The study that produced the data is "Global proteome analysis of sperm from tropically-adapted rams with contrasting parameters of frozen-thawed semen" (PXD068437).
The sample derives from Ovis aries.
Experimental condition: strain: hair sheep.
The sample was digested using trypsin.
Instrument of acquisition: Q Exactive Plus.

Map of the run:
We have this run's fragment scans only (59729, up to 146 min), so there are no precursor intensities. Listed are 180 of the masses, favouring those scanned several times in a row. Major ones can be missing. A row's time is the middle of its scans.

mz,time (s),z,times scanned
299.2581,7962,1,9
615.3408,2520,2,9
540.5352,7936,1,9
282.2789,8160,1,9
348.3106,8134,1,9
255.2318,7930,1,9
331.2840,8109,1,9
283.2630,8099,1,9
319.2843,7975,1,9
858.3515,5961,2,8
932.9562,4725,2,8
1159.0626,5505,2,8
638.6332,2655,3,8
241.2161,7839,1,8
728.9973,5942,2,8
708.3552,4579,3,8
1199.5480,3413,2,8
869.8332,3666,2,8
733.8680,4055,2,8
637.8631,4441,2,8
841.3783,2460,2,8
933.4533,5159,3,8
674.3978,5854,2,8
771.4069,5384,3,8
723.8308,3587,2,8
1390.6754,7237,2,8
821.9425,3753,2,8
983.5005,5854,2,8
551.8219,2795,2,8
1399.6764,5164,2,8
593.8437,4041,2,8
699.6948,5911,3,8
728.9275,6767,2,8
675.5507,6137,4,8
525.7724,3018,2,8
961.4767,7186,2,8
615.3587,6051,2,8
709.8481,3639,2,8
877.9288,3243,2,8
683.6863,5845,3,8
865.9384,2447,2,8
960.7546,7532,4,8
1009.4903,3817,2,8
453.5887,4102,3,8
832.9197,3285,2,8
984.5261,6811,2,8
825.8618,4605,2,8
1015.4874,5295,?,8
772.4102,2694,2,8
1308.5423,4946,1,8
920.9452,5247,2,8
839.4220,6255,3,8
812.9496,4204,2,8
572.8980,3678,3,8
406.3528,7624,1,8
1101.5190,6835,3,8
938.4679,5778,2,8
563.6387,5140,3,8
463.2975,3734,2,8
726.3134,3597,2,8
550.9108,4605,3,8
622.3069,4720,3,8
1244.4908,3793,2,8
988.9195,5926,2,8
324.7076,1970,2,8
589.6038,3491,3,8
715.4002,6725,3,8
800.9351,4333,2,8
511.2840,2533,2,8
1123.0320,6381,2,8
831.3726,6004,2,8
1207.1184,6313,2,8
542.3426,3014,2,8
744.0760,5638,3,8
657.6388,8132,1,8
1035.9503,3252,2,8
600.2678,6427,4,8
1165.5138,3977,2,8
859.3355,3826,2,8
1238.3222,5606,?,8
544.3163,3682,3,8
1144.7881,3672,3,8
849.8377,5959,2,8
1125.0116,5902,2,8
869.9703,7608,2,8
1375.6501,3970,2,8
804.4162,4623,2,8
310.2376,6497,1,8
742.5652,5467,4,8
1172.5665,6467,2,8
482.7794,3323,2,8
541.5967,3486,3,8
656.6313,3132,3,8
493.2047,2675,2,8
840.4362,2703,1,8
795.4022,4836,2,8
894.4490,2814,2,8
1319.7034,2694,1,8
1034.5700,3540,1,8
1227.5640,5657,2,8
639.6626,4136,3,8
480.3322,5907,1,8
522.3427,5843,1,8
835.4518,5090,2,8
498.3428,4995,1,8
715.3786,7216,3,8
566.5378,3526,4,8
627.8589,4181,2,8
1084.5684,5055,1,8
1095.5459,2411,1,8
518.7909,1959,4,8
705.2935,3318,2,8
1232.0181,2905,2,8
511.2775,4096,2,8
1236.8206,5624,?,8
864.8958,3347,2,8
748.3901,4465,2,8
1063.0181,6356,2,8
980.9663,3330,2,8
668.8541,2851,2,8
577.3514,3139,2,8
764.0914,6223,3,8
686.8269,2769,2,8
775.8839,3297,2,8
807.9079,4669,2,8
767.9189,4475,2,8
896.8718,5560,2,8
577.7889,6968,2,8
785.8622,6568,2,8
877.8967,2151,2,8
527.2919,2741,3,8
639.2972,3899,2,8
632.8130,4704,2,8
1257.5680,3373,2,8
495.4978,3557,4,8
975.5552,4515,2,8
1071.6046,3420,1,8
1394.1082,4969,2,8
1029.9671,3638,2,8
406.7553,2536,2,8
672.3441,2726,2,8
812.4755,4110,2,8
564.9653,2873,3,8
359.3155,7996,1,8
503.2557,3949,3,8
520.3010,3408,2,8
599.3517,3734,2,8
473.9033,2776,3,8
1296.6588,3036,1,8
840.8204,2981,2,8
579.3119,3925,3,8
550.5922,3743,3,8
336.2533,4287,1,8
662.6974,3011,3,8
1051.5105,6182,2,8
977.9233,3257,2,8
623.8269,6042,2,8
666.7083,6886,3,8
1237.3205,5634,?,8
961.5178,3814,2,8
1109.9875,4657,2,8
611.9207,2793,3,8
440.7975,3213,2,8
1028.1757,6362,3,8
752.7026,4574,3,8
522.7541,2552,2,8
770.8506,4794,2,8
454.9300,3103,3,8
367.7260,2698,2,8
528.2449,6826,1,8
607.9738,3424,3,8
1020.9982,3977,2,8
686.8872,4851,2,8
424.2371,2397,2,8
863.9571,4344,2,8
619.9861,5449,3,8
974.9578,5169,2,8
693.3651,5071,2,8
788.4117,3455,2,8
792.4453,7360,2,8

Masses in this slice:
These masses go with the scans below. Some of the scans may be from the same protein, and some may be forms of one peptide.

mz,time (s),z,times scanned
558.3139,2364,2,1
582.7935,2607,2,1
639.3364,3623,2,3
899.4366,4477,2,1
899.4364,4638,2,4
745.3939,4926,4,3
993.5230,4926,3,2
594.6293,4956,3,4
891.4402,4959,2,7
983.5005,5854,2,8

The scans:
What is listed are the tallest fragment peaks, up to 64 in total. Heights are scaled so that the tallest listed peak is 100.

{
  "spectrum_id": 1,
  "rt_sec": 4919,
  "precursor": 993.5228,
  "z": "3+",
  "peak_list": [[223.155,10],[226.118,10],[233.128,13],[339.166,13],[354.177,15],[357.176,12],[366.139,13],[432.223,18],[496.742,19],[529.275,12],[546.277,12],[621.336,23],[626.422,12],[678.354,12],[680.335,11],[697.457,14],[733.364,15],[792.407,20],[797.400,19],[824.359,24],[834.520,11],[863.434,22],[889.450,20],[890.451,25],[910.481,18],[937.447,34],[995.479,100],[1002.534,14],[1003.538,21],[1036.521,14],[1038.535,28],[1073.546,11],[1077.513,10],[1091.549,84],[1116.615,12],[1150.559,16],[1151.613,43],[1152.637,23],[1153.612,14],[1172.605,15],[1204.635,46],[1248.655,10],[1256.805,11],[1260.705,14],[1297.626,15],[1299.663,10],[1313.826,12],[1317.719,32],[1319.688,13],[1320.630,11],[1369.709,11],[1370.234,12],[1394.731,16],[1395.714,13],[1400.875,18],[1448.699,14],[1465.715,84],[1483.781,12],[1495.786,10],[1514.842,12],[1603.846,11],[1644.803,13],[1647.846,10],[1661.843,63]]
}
Best hit: not identified

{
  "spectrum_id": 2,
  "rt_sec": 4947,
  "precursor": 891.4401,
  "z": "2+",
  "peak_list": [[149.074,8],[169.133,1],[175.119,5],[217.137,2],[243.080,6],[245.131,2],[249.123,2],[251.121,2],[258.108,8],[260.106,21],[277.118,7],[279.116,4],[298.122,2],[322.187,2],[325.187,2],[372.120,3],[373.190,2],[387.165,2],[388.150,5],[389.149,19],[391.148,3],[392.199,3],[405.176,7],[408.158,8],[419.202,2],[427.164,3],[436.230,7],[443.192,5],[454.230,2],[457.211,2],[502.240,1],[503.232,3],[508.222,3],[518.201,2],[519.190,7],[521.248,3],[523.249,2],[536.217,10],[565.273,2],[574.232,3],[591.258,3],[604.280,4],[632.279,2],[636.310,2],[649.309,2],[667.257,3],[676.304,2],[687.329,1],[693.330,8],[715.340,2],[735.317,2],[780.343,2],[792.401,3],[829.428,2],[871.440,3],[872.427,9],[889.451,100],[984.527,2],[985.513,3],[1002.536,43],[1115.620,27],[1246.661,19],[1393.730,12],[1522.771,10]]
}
Best hit: MQEFMILPVGAENFR (99%)
Protein: phosphopyruvate hydratase (JEQ12_003735, A0A836A8M8)
Marked peaks:
y1: 175.12
int MI-CO: 217.14
b2-NH3: 243.08
int MI: 245.13
int EF-CO: 249.12
int FM-CO: 251.12
int QE: 258.11
b2: 260.11
int EF: 277.12
int FM: 279.12
y2: 322.19
int PVGA: 325.19
b3-NH3: 372.12
int QEF-H2O: 387.17
b3: 389.15
int FMI: 392.20
int QEF: 405.18
int EFM: 408.16
y3-NH3: 419.20
y3: 436.23
int PVGAE: 454.23
a4: 508.22
b4-H2O: 518.20
b4-NH3: 519.19
b4: 536.22
y4: 565.27
y5: 636.31
b5: 667.26
y6-NH3: 676.30
y6: 693.33
b6: 780.34
y7: 792.40
y8-H2O: 871.44
y8-NH3: 872.43
y8: 889.45
y9-H2O: 984.53
y9-NH3: 985.51
y9: 1002.54
y10: 1115.62
y11: 1246.66
y12: 1393.73
y13: 1522.77

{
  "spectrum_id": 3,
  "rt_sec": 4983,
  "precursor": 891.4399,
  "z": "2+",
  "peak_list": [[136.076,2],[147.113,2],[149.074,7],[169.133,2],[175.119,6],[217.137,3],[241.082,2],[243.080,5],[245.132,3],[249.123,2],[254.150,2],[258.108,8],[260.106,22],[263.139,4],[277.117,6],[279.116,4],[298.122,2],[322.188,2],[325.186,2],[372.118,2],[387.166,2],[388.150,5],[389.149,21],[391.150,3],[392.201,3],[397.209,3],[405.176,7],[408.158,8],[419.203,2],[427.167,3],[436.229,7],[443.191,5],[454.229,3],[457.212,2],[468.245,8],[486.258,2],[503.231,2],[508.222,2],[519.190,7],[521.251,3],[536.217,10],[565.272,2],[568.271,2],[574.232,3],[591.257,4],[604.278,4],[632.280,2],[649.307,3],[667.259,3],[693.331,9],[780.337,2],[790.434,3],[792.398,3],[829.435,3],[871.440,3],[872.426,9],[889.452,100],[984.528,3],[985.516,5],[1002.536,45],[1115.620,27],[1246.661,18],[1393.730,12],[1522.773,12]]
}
Same precursor as scan 2. Shared peaks include that scan's y6, y7, y8, y9, y10, y11, y12 and y13.
Best hit: MQEFMILPVGAENFR (99%)
Protein: phosphopyruvate hydratase (JEQ12_003735, A0A836A8M8)
Marked peaks:
y1: 175.12
int MI-CO: 217.14
b2-NH3: 243.08
int MI: 245.13
int EF-CO: 249.12
int PVG: 254.15
int QE: 258.11
b2: 260.11
int EF: 277.12
int FM: 279.12
y2: 322.19
int PVGA: 325.19
b3-NH3: 372.12
int QEF-H2O: 387.17
b3: 389.15
int FMI: 392.20
int QEF: 405.18
int EFM: 408.16
y3-NH3: 419.20
y3: 436.23
int PVGAE: 454.23
a4: 508.22
b4-NH3: 519.19
b4: 536.22
y4: 565.27
int PVGAEN: 568.27
b5: 667.26
y6: 693.33
b6: 780.34
y7: 792.40
y8-H2O: 871.44
y8-NH3: 872.43
y8: 889.45
y9-H2O: 984.53
y9-NH3: 985.52
y9: 1002.54
y10: 1115.62
y11: 1246.66
y12: 1393.73
y13: 1522.77

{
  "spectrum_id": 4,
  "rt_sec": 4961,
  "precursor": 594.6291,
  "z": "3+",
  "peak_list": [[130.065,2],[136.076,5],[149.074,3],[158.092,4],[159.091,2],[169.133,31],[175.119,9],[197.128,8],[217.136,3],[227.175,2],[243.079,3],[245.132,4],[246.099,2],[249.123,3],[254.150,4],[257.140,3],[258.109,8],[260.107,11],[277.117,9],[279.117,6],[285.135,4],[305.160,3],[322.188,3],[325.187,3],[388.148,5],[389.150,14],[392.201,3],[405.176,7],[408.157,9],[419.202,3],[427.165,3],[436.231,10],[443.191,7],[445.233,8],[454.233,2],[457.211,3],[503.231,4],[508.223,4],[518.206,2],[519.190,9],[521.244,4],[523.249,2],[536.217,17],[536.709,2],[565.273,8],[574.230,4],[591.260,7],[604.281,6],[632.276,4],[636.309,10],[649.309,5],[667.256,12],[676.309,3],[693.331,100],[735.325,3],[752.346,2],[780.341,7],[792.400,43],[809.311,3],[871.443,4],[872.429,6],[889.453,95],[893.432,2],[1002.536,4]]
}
The same neutral mass as scan 2, at another charge and at about the same time. Recurring here: that scan's y2, y3, y4, y5, y6, y7, y8 and y9.
Best hit: MQEFMILPVGAENFR (99%)
Protein: phosphopyruvate hydratase (JEQ12_003735, A0A836A8M8)
Marked peaks:
y1-NH3: 158.09
int PV-CO: 169.13
y1: 175.12
int PV: 197.13
int MI-CO: 217.14
int IL: 227.18
b2-NH3: 243.08
int MI: 245.13
int EF-CO: 249.12
int PVG: 254.15
int QE: 258.11
b2: 260.11
int EF: 277.12
int FM: 279.12
y2-NH3: 305.16
y2: 322.19
int PVGA: 325.19
b3: 389.15
int FMI: 392.20
int QEF: 405.18
int EFM: 408.16
y3-NH3: 419.20
y3: 436.23
y8^2+: 445.23
int PVGAE: 454.23
a4: 508.22
b4-H2O: 518.21
b4-NH3: 519.19
int EFMI: 521.24
b4: 536.22
y4: 565.27
y5: 636.31
b5: 667.26
y6-NH3: 676.31
y6: 693.33
a6: 752.35
b6: 780.34
y7: 792.40
y8-H2O: 871.44
y8-NH3: 872.43
y8: 889.45
b7: 893.43
y9: 1002.54

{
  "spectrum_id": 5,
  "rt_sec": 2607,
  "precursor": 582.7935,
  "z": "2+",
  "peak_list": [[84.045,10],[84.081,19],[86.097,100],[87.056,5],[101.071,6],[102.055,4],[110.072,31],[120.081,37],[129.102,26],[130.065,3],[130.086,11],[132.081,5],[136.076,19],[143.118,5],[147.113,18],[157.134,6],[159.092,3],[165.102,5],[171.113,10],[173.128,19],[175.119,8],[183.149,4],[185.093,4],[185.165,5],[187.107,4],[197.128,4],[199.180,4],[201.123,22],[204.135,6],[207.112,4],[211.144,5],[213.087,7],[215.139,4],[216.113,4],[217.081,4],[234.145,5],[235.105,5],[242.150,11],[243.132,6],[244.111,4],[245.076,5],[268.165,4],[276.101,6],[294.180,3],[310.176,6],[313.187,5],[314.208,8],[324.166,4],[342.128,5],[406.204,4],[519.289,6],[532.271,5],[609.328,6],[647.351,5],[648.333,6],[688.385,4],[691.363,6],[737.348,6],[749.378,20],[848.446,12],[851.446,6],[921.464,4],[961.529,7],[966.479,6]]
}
Best hit: TPDELADLYK (90%)
Protein: phosphopyruvate hydratase (JEQ12_003735, A0A836A8M8)
Marked peaks:
imm. E-H2O: 84.05
imm. K-NH3: 84.08
imm. L/I: 86.10
imm. E: 102.06
y1-H2O: 129.10
y1-NH3: 130.09
imm. Y: 136.08
y1: 147.11
a2: 171.11
y2: 310.18
int PDE: 342.13
y9^2+: 532.27
y5: 609.33
y7: 851.45
y8: 966.48

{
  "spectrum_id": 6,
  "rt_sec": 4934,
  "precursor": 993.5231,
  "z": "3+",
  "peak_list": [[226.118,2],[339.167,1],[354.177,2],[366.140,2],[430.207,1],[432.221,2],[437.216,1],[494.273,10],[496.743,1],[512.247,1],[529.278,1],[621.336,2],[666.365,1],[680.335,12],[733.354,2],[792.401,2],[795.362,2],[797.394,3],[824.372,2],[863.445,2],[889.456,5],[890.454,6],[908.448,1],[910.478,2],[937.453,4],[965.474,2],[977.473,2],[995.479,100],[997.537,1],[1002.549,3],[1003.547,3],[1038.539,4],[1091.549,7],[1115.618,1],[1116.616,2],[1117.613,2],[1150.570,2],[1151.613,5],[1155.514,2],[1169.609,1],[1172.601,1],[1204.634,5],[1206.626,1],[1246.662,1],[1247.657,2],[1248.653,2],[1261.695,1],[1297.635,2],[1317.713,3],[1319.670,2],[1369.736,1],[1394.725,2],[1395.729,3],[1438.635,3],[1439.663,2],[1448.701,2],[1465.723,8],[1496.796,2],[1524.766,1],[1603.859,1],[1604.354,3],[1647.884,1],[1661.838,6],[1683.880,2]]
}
Best hit: HIADLAGNAEVILPVPAFNVINGGSHAGN(-17.03)K (30%); or HIADLAGNAEVILPVPAFNVIN(-17.03)GGSHAGNK (10%)
The site of the modification is ambiguous.
Protein: phosphopyruvate hydratase (JEQ12_003735, A0A836A8M8), if the peptide is right
Marked peaks (best match):
y2-H2O: 226.12
y4-H2O: 354.18
int PAFN: 430.21
b9^2+: 432.22
b4: 437.22
b10^2+: 496.74
int PAFNV: 529.28
b6: 621.34
y15^2+: 733.35
b8: 792.40
y9: 824.37
b9: 863.45
y10: 937.45
b11: 1091.55
y12: 1150.57
b12: 1204.63
y25-NH3^2+: 1206.63
y13: 1297.64
b13: 1317.71
y15-NH3: 1448.70
y15: 1465.72
b15-NH3: 1496.80
y17: 1661.84

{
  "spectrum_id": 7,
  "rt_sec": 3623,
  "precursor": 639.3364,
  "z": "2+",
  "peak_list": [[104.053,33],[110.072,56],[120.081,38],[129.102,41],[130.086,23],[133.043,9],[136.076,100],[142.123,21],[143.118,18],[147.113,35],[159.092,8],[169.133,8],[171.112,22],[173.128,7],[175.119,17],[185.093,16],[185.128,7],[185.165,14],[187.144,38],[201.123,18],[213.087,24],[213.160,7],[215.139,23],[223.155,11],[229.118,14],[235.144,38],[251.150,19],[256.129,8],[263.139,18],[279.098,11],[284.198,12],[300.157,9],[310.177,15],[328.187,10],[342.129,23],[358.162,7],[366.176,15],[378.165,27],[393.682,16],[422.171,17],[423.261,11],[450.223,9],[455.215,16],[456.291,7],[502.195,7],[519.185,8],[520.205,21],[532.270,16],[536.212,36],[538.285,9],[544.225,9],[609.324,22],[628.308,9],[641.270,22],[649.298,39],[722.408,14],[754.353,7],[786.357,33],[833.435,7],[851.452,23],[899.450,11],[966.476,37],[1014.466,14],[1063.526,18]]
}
Relative to scan 5, the neutral mass is about 113.09 Da heavier. The peaks in common include scan 5's y1, y2, y5, y7, y8 and y9^2+.
Best hit: ITPDELADLYK (99%)
Protein: phosphopyruvate hydratase (JEQ12_003735, A0A836A8M8)
Marked peaks:
y1-H2O: 129.10
y1-NH3: 130.09
imm. Y: 136.08
y1: 147.11
a2: 187.14
b2: 215.14
a3: 284.20
int LAD: 300.16
y2: 310.18
int PDE: 342.13
int DEL: 358.16
y3: 423.26
int PDEL: 455.22
y9^2+: 532.27
y4: 538.29
y5: 609.32
y6: 722.41
y7-H2O: 833.44
y7: 851.45
y8: 966.48
y9: 1063.53

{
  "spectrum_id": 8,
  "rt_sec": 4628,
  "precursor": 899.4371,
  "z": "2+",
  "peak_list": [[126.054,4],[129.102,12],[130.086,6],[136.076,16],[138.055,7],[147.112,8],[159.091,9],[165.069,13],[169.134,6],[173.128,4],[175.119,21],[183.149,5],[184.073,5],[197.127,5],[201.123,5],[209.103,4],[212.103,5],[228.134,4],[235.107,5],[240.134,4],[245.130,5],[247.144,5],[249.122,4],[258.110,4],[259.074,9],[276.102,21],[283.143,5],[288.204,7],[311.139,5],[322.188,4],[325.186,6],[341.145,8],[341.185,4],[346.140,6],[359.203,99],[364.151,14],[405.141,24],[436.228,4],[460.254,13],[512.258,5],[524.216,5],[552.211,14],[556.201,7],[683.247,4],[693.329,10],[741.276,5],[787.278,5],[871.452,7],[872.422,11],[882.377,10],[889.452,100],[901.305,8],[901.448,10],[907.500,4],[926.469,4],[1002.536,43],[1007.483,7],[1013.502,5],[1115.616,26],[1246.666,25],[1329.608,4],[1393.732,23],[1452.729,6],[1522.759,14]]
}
Relative to scan 2, this peptide measures about 15.99 Da heavier. Recurring here: that scan's y3, y6, y8, y9, y10, y11, y12 and y13. Moved by the same mass: that scan's b2 to 276.10, b3 to 405.14, b4 to 552.21, b5 to 683.25.
Best hit: M(+15.99)QEFMILPVGAENFR (99%)
Protein: phosphopyruvate hydratase (JEQ12_003735, A0A836A8M8)
Marked peaks:
int PV-CO: 169.13
y1: 175.12
int PV: 197.13
b2-CH4SO: 212.10
int VGA: 228.13
int MI: 245.13
int QE: 258.11
b2-NH3: 259.07
b2: 276.10
y2: 322.19
int PVGA: 325.19
b3-CH4SO: 341.15
b3: 405.14
y3: 436.23
a4: 524.22
b4: 552.21
b5: 683.25
y6: 693.33
y8-H2O: 871.45
y8-NH3: 872.42
y8: 889.45
y9: 1002.54
y10: 1115.62
y11: 1246.67
y12: 1393.73
y13: 1522.76

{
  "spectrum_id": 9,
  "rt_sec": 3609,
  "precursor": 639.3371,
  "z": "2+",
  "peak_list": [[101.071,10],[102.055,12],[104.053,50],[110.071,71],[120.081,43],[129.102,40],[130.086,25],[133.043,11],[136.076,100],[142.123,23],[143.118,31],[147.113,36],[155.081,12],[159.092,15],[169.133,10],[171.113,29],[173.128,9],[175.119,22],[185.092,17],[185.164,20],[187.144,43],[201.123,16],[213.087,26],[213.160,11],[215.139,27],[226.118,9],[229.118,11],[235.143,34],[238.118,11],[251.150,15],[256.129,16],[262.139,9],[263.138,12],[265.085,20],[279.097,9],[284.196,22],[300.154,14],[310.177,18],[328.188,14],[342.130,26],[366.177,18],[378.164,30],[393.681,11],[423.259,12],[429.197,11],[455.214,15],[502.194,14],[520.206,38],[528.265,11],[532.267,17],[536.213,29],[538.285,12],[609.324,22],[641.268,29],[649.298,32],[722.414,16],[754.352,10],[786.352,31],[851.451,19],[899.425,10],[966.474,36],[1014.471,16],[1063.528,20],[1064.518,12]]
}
The same precursor as scan 7 and at about the same time. Recurring here: that scan's y3, y4, y5, y6, y7, y8, y9 and y9^2+.
Best hit: ITPDELADLYK (99%)
Protein: phosphopyruvate hydratase (JEQ12_003735, A0A836A8M8)
Marked peaks:
imm. E: 102.06
y1-H2O: 129.10
y1-NH3: 130.09
imm. Y: 136.08
y1: 147.11
a2: 187.14
b2: 215.14
a3: 284.20
int LAD: 300.15
y2: 310.18
int PDE: 342.13
y3: 423.26
int DELA: 429.20
int PDEL: 455.21
y9^2+: 532.27
y4: 538.29
y5: 609.32
y6: 722.41
y7: 851.45
y8: 966.47
y9: 1063.53

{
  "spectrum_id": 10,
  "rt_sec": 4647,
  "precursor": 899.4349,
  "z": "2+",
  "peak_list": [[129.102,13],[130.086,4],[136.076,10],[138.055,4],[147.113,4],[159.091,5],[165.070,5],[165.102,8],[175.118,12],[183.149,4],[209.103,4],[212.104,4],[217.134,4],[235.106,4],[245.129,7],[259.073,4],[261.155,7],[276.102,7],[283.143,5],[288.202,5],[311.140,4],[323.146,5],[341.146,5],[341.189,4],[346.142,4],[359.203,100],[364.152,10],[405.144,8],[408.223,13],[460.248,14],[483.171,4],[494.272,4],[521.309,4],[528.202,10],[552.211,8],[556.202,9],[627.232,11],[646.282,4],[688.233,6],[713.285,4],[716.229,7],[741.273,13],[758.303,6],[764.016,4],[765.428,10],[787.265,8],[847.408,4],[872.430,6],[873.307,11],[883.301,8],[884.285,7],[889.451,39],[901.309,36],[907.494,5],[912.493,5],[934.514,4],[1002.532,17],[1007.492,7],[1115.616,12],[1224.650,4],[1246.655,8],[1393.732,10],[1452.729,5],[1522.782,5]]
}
Same precursor as scan 8 and at about the same time. Recurring here: scan 8's b4, y1, y8, y9, y10, y11, y12 and y13.
Best hit: M(+15.99)QEFMILPVGAENFR (99%)
Protein: phosphopyruvate hydratase (JEQ12_003735, A0A836A8M8)
Marked peaks:
y1: 175.12
b2-CH4SO: 212.10
b2-NH3: 259.07
b2: 276.10
b3-CH4SO: 341.15
b3: 405.14
b4: 552.21
y8-NH3: 872.43
y8: 889.45
y9: 1002.53
y10: 1115.62
y11: 1246.66
y12: 1393.73
y13: 1522.78

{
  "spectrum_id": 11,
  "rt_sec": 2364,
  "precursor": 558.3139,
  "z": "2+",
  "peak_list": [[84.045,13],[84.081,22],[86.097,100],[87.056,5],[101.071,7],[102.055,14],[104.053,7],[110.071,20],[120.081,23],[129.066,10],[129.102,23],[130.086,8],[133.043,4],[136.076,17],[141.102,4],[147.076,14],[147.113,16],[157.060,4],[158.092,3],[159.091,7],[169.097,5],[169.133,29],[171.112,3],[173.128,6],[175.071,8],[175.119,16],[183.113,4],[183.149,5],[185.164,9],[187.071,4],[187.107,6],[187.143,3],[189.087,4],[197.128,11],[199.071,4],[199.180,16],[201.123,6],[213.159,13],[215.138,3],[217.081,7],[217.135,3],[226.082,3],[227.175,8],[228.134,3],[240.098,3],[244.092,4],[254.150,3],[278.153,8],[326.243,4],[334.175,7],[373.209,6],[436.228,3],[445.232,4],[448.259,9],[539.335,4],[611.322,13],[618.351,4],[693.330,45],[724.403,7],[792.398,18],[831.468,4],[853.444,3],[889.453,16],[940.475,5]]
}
Relative to scan 3, the neutral mass is about 666.25 Da lighter. Recurring here: scan 3's y1, y3, y6, y7 and y8.
Best hit: ILPVGAENFR (99%)
Protein: phosphopyruvate hydratase (JEQ12_003735, A0A836A8M8)
Marked peaks:
imm. E-H2O: 84.05
imm. L/I: 86.10
imm. N: 87.06
imm. E: 102.06
imm. F: 120.08
y1-NH3: 158.09
y1: 175.12
a2: 199.18
b2: 227.18
int VGA: 228.13
int PVG: 254.15
y3: 436.23
y8^2+: 445.23
y6: 693.33
y7: 792.40
y8: 889.45

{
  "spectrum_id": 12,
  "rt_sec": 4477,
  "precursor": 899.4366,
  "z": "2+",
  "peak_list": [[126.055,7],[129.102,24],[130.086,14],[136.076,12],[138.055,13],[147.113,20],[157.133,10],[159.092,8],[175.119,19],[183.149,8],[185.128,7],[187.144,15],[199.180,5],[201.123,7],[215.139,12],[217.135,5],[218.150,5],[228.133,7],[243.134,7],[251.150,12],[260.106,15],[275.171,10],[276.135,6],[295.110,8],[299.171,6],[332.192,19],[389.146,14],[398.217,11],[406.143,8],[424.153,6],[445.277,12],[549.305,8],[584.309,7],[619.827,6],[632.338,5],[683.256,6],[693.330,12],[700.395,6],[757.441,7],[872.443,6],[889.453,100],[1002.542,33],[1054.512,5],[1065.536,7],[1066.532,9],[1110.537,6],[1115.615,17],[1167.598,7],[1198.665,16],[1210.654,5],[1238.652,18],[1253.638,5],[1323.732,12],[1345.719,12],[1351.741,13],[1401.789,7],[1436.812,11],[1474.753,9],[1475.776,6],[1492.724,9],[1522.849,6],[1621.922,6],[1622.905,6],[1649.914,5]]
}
The same precursor as scan 8, but 3 min earlier. A modification may sit on another residue here, which would move the fragments between the two sites. Shared peaks include that scan's b5, y1, y6, y8, y9 and y10.
Best hit: MQEFM(+15.99)ILPVGAENFR (99%)
Protein: phosphopyruvate hydratase (JEQ12_003735, A0A836A8M8)
Marked peaks:
y1: 175.12
int VGA: 228.13
b2: 260.11
b3: 389.15
int EFM(+15.99)-H2O: 406.14
int EFM(+15.99): 424.15
y10-H2O^2+: 549.31
b5: 683.26
y6: 693.33
y8: 889.45
y9: 1002.54
y10: 1115.62
y12-CH4SO: 1345.72

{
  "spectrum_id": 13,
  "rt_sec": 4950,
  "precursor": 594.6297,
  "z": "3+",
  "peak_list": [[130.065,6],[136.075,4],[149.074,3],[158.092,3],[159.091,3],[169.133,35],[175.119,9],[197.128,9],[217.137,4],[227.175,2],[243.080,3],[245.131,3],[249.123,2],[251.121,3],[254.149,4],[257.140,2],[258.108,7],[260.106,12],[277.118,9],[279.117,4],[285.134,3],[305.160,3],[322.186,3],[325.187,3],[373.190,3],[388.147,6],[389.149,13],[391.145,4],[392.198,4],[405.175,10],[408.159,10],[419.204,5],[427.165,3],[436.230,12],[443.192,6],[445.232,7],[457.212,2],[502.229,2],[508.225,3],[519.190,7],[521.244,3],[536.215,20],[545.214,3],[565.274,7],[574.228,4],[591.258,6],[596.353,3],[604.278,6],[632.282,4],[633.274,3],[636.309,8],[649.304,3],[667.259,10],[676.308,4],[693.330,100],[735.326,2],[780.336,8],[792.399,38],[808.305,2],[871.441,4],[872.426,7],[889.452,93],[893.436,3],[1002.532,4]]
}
Same neutral mass as scan 2, at another charge and at about the same time. The peaks in common include scan 2's y2, y3, y4, y5, y6, y7, y8 and y9.
Best hit: MQEFMILPVGAENFR (99%)
Protein: phosphopyruvate hydratase (JEQ12_003735, A0A836A8M8)
Marked peaks:
y1-NH3: 158.09
int PV-CO: 169.13
y1: 175.12
int PV: 197.13
int MI-CO: 217.14
int IL: 227.18
b2-NH3: 243.08
int MI: 245.13
int EF-CO: 249.12
int FM-CO: 251.12
int PVG: 254.15
int QE: 258.11
b2: 260.11
int EF: 277.12
int FM: 279.12
y2-NH3: 305.16
y2: 322.19
int PVGA: 325.19
b3: 389.15
int FMI: 392.20
int QEF: 405.18
int EFM: 408.16
y3-NH3: 419.20
y3: 436.23
y8^2+: 445.23
a4: 508.23
b4-NH3: 519.19
int EFMI: 521.24
b4: 536.22
y4: 565.27
y5: 636.31
b5: 667.26
y6-NH3: 676.31
y6: 693.33
b6: 780.34
y7: 792.40
y8-H2O: 871.44
y8-NH3: 872.43
y8: 889.45
y9: 1002.53

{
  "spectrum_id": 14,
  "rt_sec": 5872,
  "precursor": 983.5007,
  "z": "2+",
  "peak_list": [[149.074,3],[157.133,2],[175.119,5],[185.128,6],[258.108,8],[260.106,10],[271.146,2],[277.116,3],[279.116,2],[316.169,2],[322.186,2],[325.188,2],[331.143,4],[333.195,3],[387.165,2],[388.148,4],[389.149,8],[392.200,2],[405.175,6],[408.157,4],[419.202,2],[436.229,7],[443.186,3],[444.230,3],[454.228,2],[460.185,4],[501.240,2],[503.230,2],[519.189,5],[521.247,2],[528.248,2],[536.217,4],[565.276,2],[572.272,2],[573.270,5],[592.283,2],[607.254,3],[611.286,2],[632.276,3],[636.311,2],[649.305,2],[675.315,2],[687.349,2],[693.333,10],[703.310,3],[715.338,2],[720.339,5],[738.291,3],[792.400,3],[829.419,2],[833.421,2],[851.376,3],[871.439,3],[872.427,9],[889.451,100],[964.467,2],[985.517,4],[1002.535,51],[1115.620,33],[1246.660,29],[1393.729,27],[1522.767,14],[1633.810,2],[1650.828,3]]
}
Against scan 13, this peptide measures about 184.12 Da heavier. Shared peaks include that scan's y2, y3, y4, y5, y6, y7, y8 and y9. Shifted by that mass: scan 13's b2 to 444.23 (b4 here), b3 to 573.27 (b5 here), b4 to 720.34 (b6 here), b5 to 851.38 (b7 here), b6 to 964.47 (b8 here).
Best hit: LAMQEFMILPVGAENFR (99%)
Protein: phosphopyruvate hydratase (JEQ12_003735, A0A836A8M8)
Marked peaks:
a2: 157.13
y1: 175.12
b2: 185.13
int QE: 258.11
int MQ: 260.11
int EF: 277.12
int FM: 279.12
b3: 316.17
y2: 322.19
int PVGA: 325.19
int AMQ: 331.14
int QEF-H2O: 387.17
int MQE: 389.15
int FMI: 392.20
int QEF: 405.18
int EFM: 408.16
y3-NH3: 419.20
y3: 436.23
b4: 444.23
int PVGAE: 454.23
int AMQE: 460.19
int MQEF: 536.22
y4: 565.28
b5: 573.27
y5: 636.31
y6-H2O: 675.32
y6: 693.33
b6-NH3: 703.31
b6: 720.34
y7: 792.40
b7: 851.38
y8-H2O: 871.44
y8-NH3: 872.43
y8: 889.45
b8: 964.47
y9-NH3: 985.52
y9: 1002.54
y10: 1115.62
y11: 1246.66
y12: 1393.73
y13: 1522.77
y14-NH3: 1633.81
y14: 1650.83

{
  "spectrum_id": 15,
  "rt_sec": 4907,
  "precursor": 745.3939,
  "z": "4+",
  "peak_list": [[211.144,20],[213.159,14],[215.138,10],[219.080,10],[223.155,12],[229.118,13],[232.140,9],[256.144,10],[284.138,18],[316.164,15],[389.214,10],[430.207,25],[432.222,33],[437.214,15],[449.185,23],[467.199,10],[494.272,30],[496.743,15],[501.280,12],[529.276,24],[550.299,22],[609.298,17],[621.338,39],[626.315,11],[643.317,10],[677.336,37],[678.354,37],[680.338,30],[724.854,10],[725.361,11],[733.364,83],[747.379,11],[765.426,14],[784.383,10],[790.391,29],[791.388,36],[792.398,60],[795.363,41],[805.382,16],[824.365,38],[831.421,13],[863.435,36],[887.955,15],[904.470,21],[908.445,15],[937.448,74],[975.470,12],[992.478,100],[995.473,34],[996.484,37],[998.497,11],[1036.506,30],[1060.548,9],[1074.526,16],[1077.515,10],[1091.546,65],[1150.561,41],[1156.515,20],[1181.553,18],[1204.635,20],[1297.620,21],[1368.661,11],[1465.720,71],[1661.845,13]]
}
Best hit: HIADLAGNAEVILPVPAFNVIN(-17.03)GGSHAGNK (60%); or HIADLAGNAEVILPVPAFNVINGGSHAGN(-17.03)K (10%)
The site of the modification is ambiguous.
Protein: phosphopyruvate hydratase (JEQ12_003735, A0A836A8M8), if the peptide is right
Marked peaks (best match):
int LP: 211.14
int VI: 213.16
a2: 223.16
int DL: 229.12
int PAF: 316.16
y4: 389.21
int PAFN: 430.21
b9^2+: 432.22
b4: 437.21
b10^2+: 496.74
int PAFNV: 529.28
b5: 550.30
b6: 621.34
b7: 678.35
y15-NH3^2+: 724.85
y15-NH3^2+ isotope: 725.36
y15^2+: 733.36
b8: 792.40
y9: 824.37
y17^2+: 831.42
b9: 863.44
y18^2+: 887.96
y10: 937.45
b10: 992.48
y11: 1036.51
b11-NH3: 1074.53
b11: 1091.55
y12: 1150.56
b12: 1204.64
y13: 1297.62
y14: 1368.66
y15: 1465.72
y17: 1661.85

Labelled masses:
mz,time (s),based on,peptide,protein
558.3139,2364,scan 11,ILPVGAENFR,phosphopyruvate hydratase (A0A836A8M8)
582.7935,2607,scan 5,TPDELADLYK,phosphopyruvate hydratase (A0A836A8M8)
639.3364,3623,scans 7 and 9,ITPDELADLYK,phosphopyruvate hydratase (A0A836A8M8)
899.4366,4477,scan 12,MQEFM(+15.99)ILPVGAENFR,phosphopyruvate hydratase (A0A836A8M8)
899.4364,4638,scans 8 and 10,M(+15.99)QEFMILPVGAENFR,phosphopyruvate hydratase (A0A836A8M8)
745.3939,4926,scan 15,HIADLAGNAEVILPVPAFNVIN(-17.03)GGSHAGNK (uncertain),"phosphopyruvate hydratase (A0A836A8M8), if the peptide is right"
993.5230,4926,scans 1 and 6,HIADLAGNAEVILPVPAFNVINGGSHAGN(-17.03)K (only a guess),"phosphopyruvate hydratase (A0A836A8M8), if the peptide is right"
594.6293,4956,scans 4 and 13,MQEFMILPVGAENFR,phosphopyruvate hydratase (A0A836A8M8)
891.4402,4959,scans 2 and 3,MQEFMILPVGAENFR,phosphopyruvate hydratase (A0A836A8M8)
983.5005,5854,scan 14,LAMQEFMILPVGAENFR,phosphopyruvate hydratase (A0A836A8M8)

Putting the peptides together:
- Scans 2, 3, 4, 5, 7, 8, 9, 10, 11, 12, 13 and 14: 5 peptides of phosphopyruvate hydratase (JEQ12_003735, A0A836A8M8). These scans cover residues 180-196 and 288-298 of its 451 residues. Scans 6 and 15 may belong here too.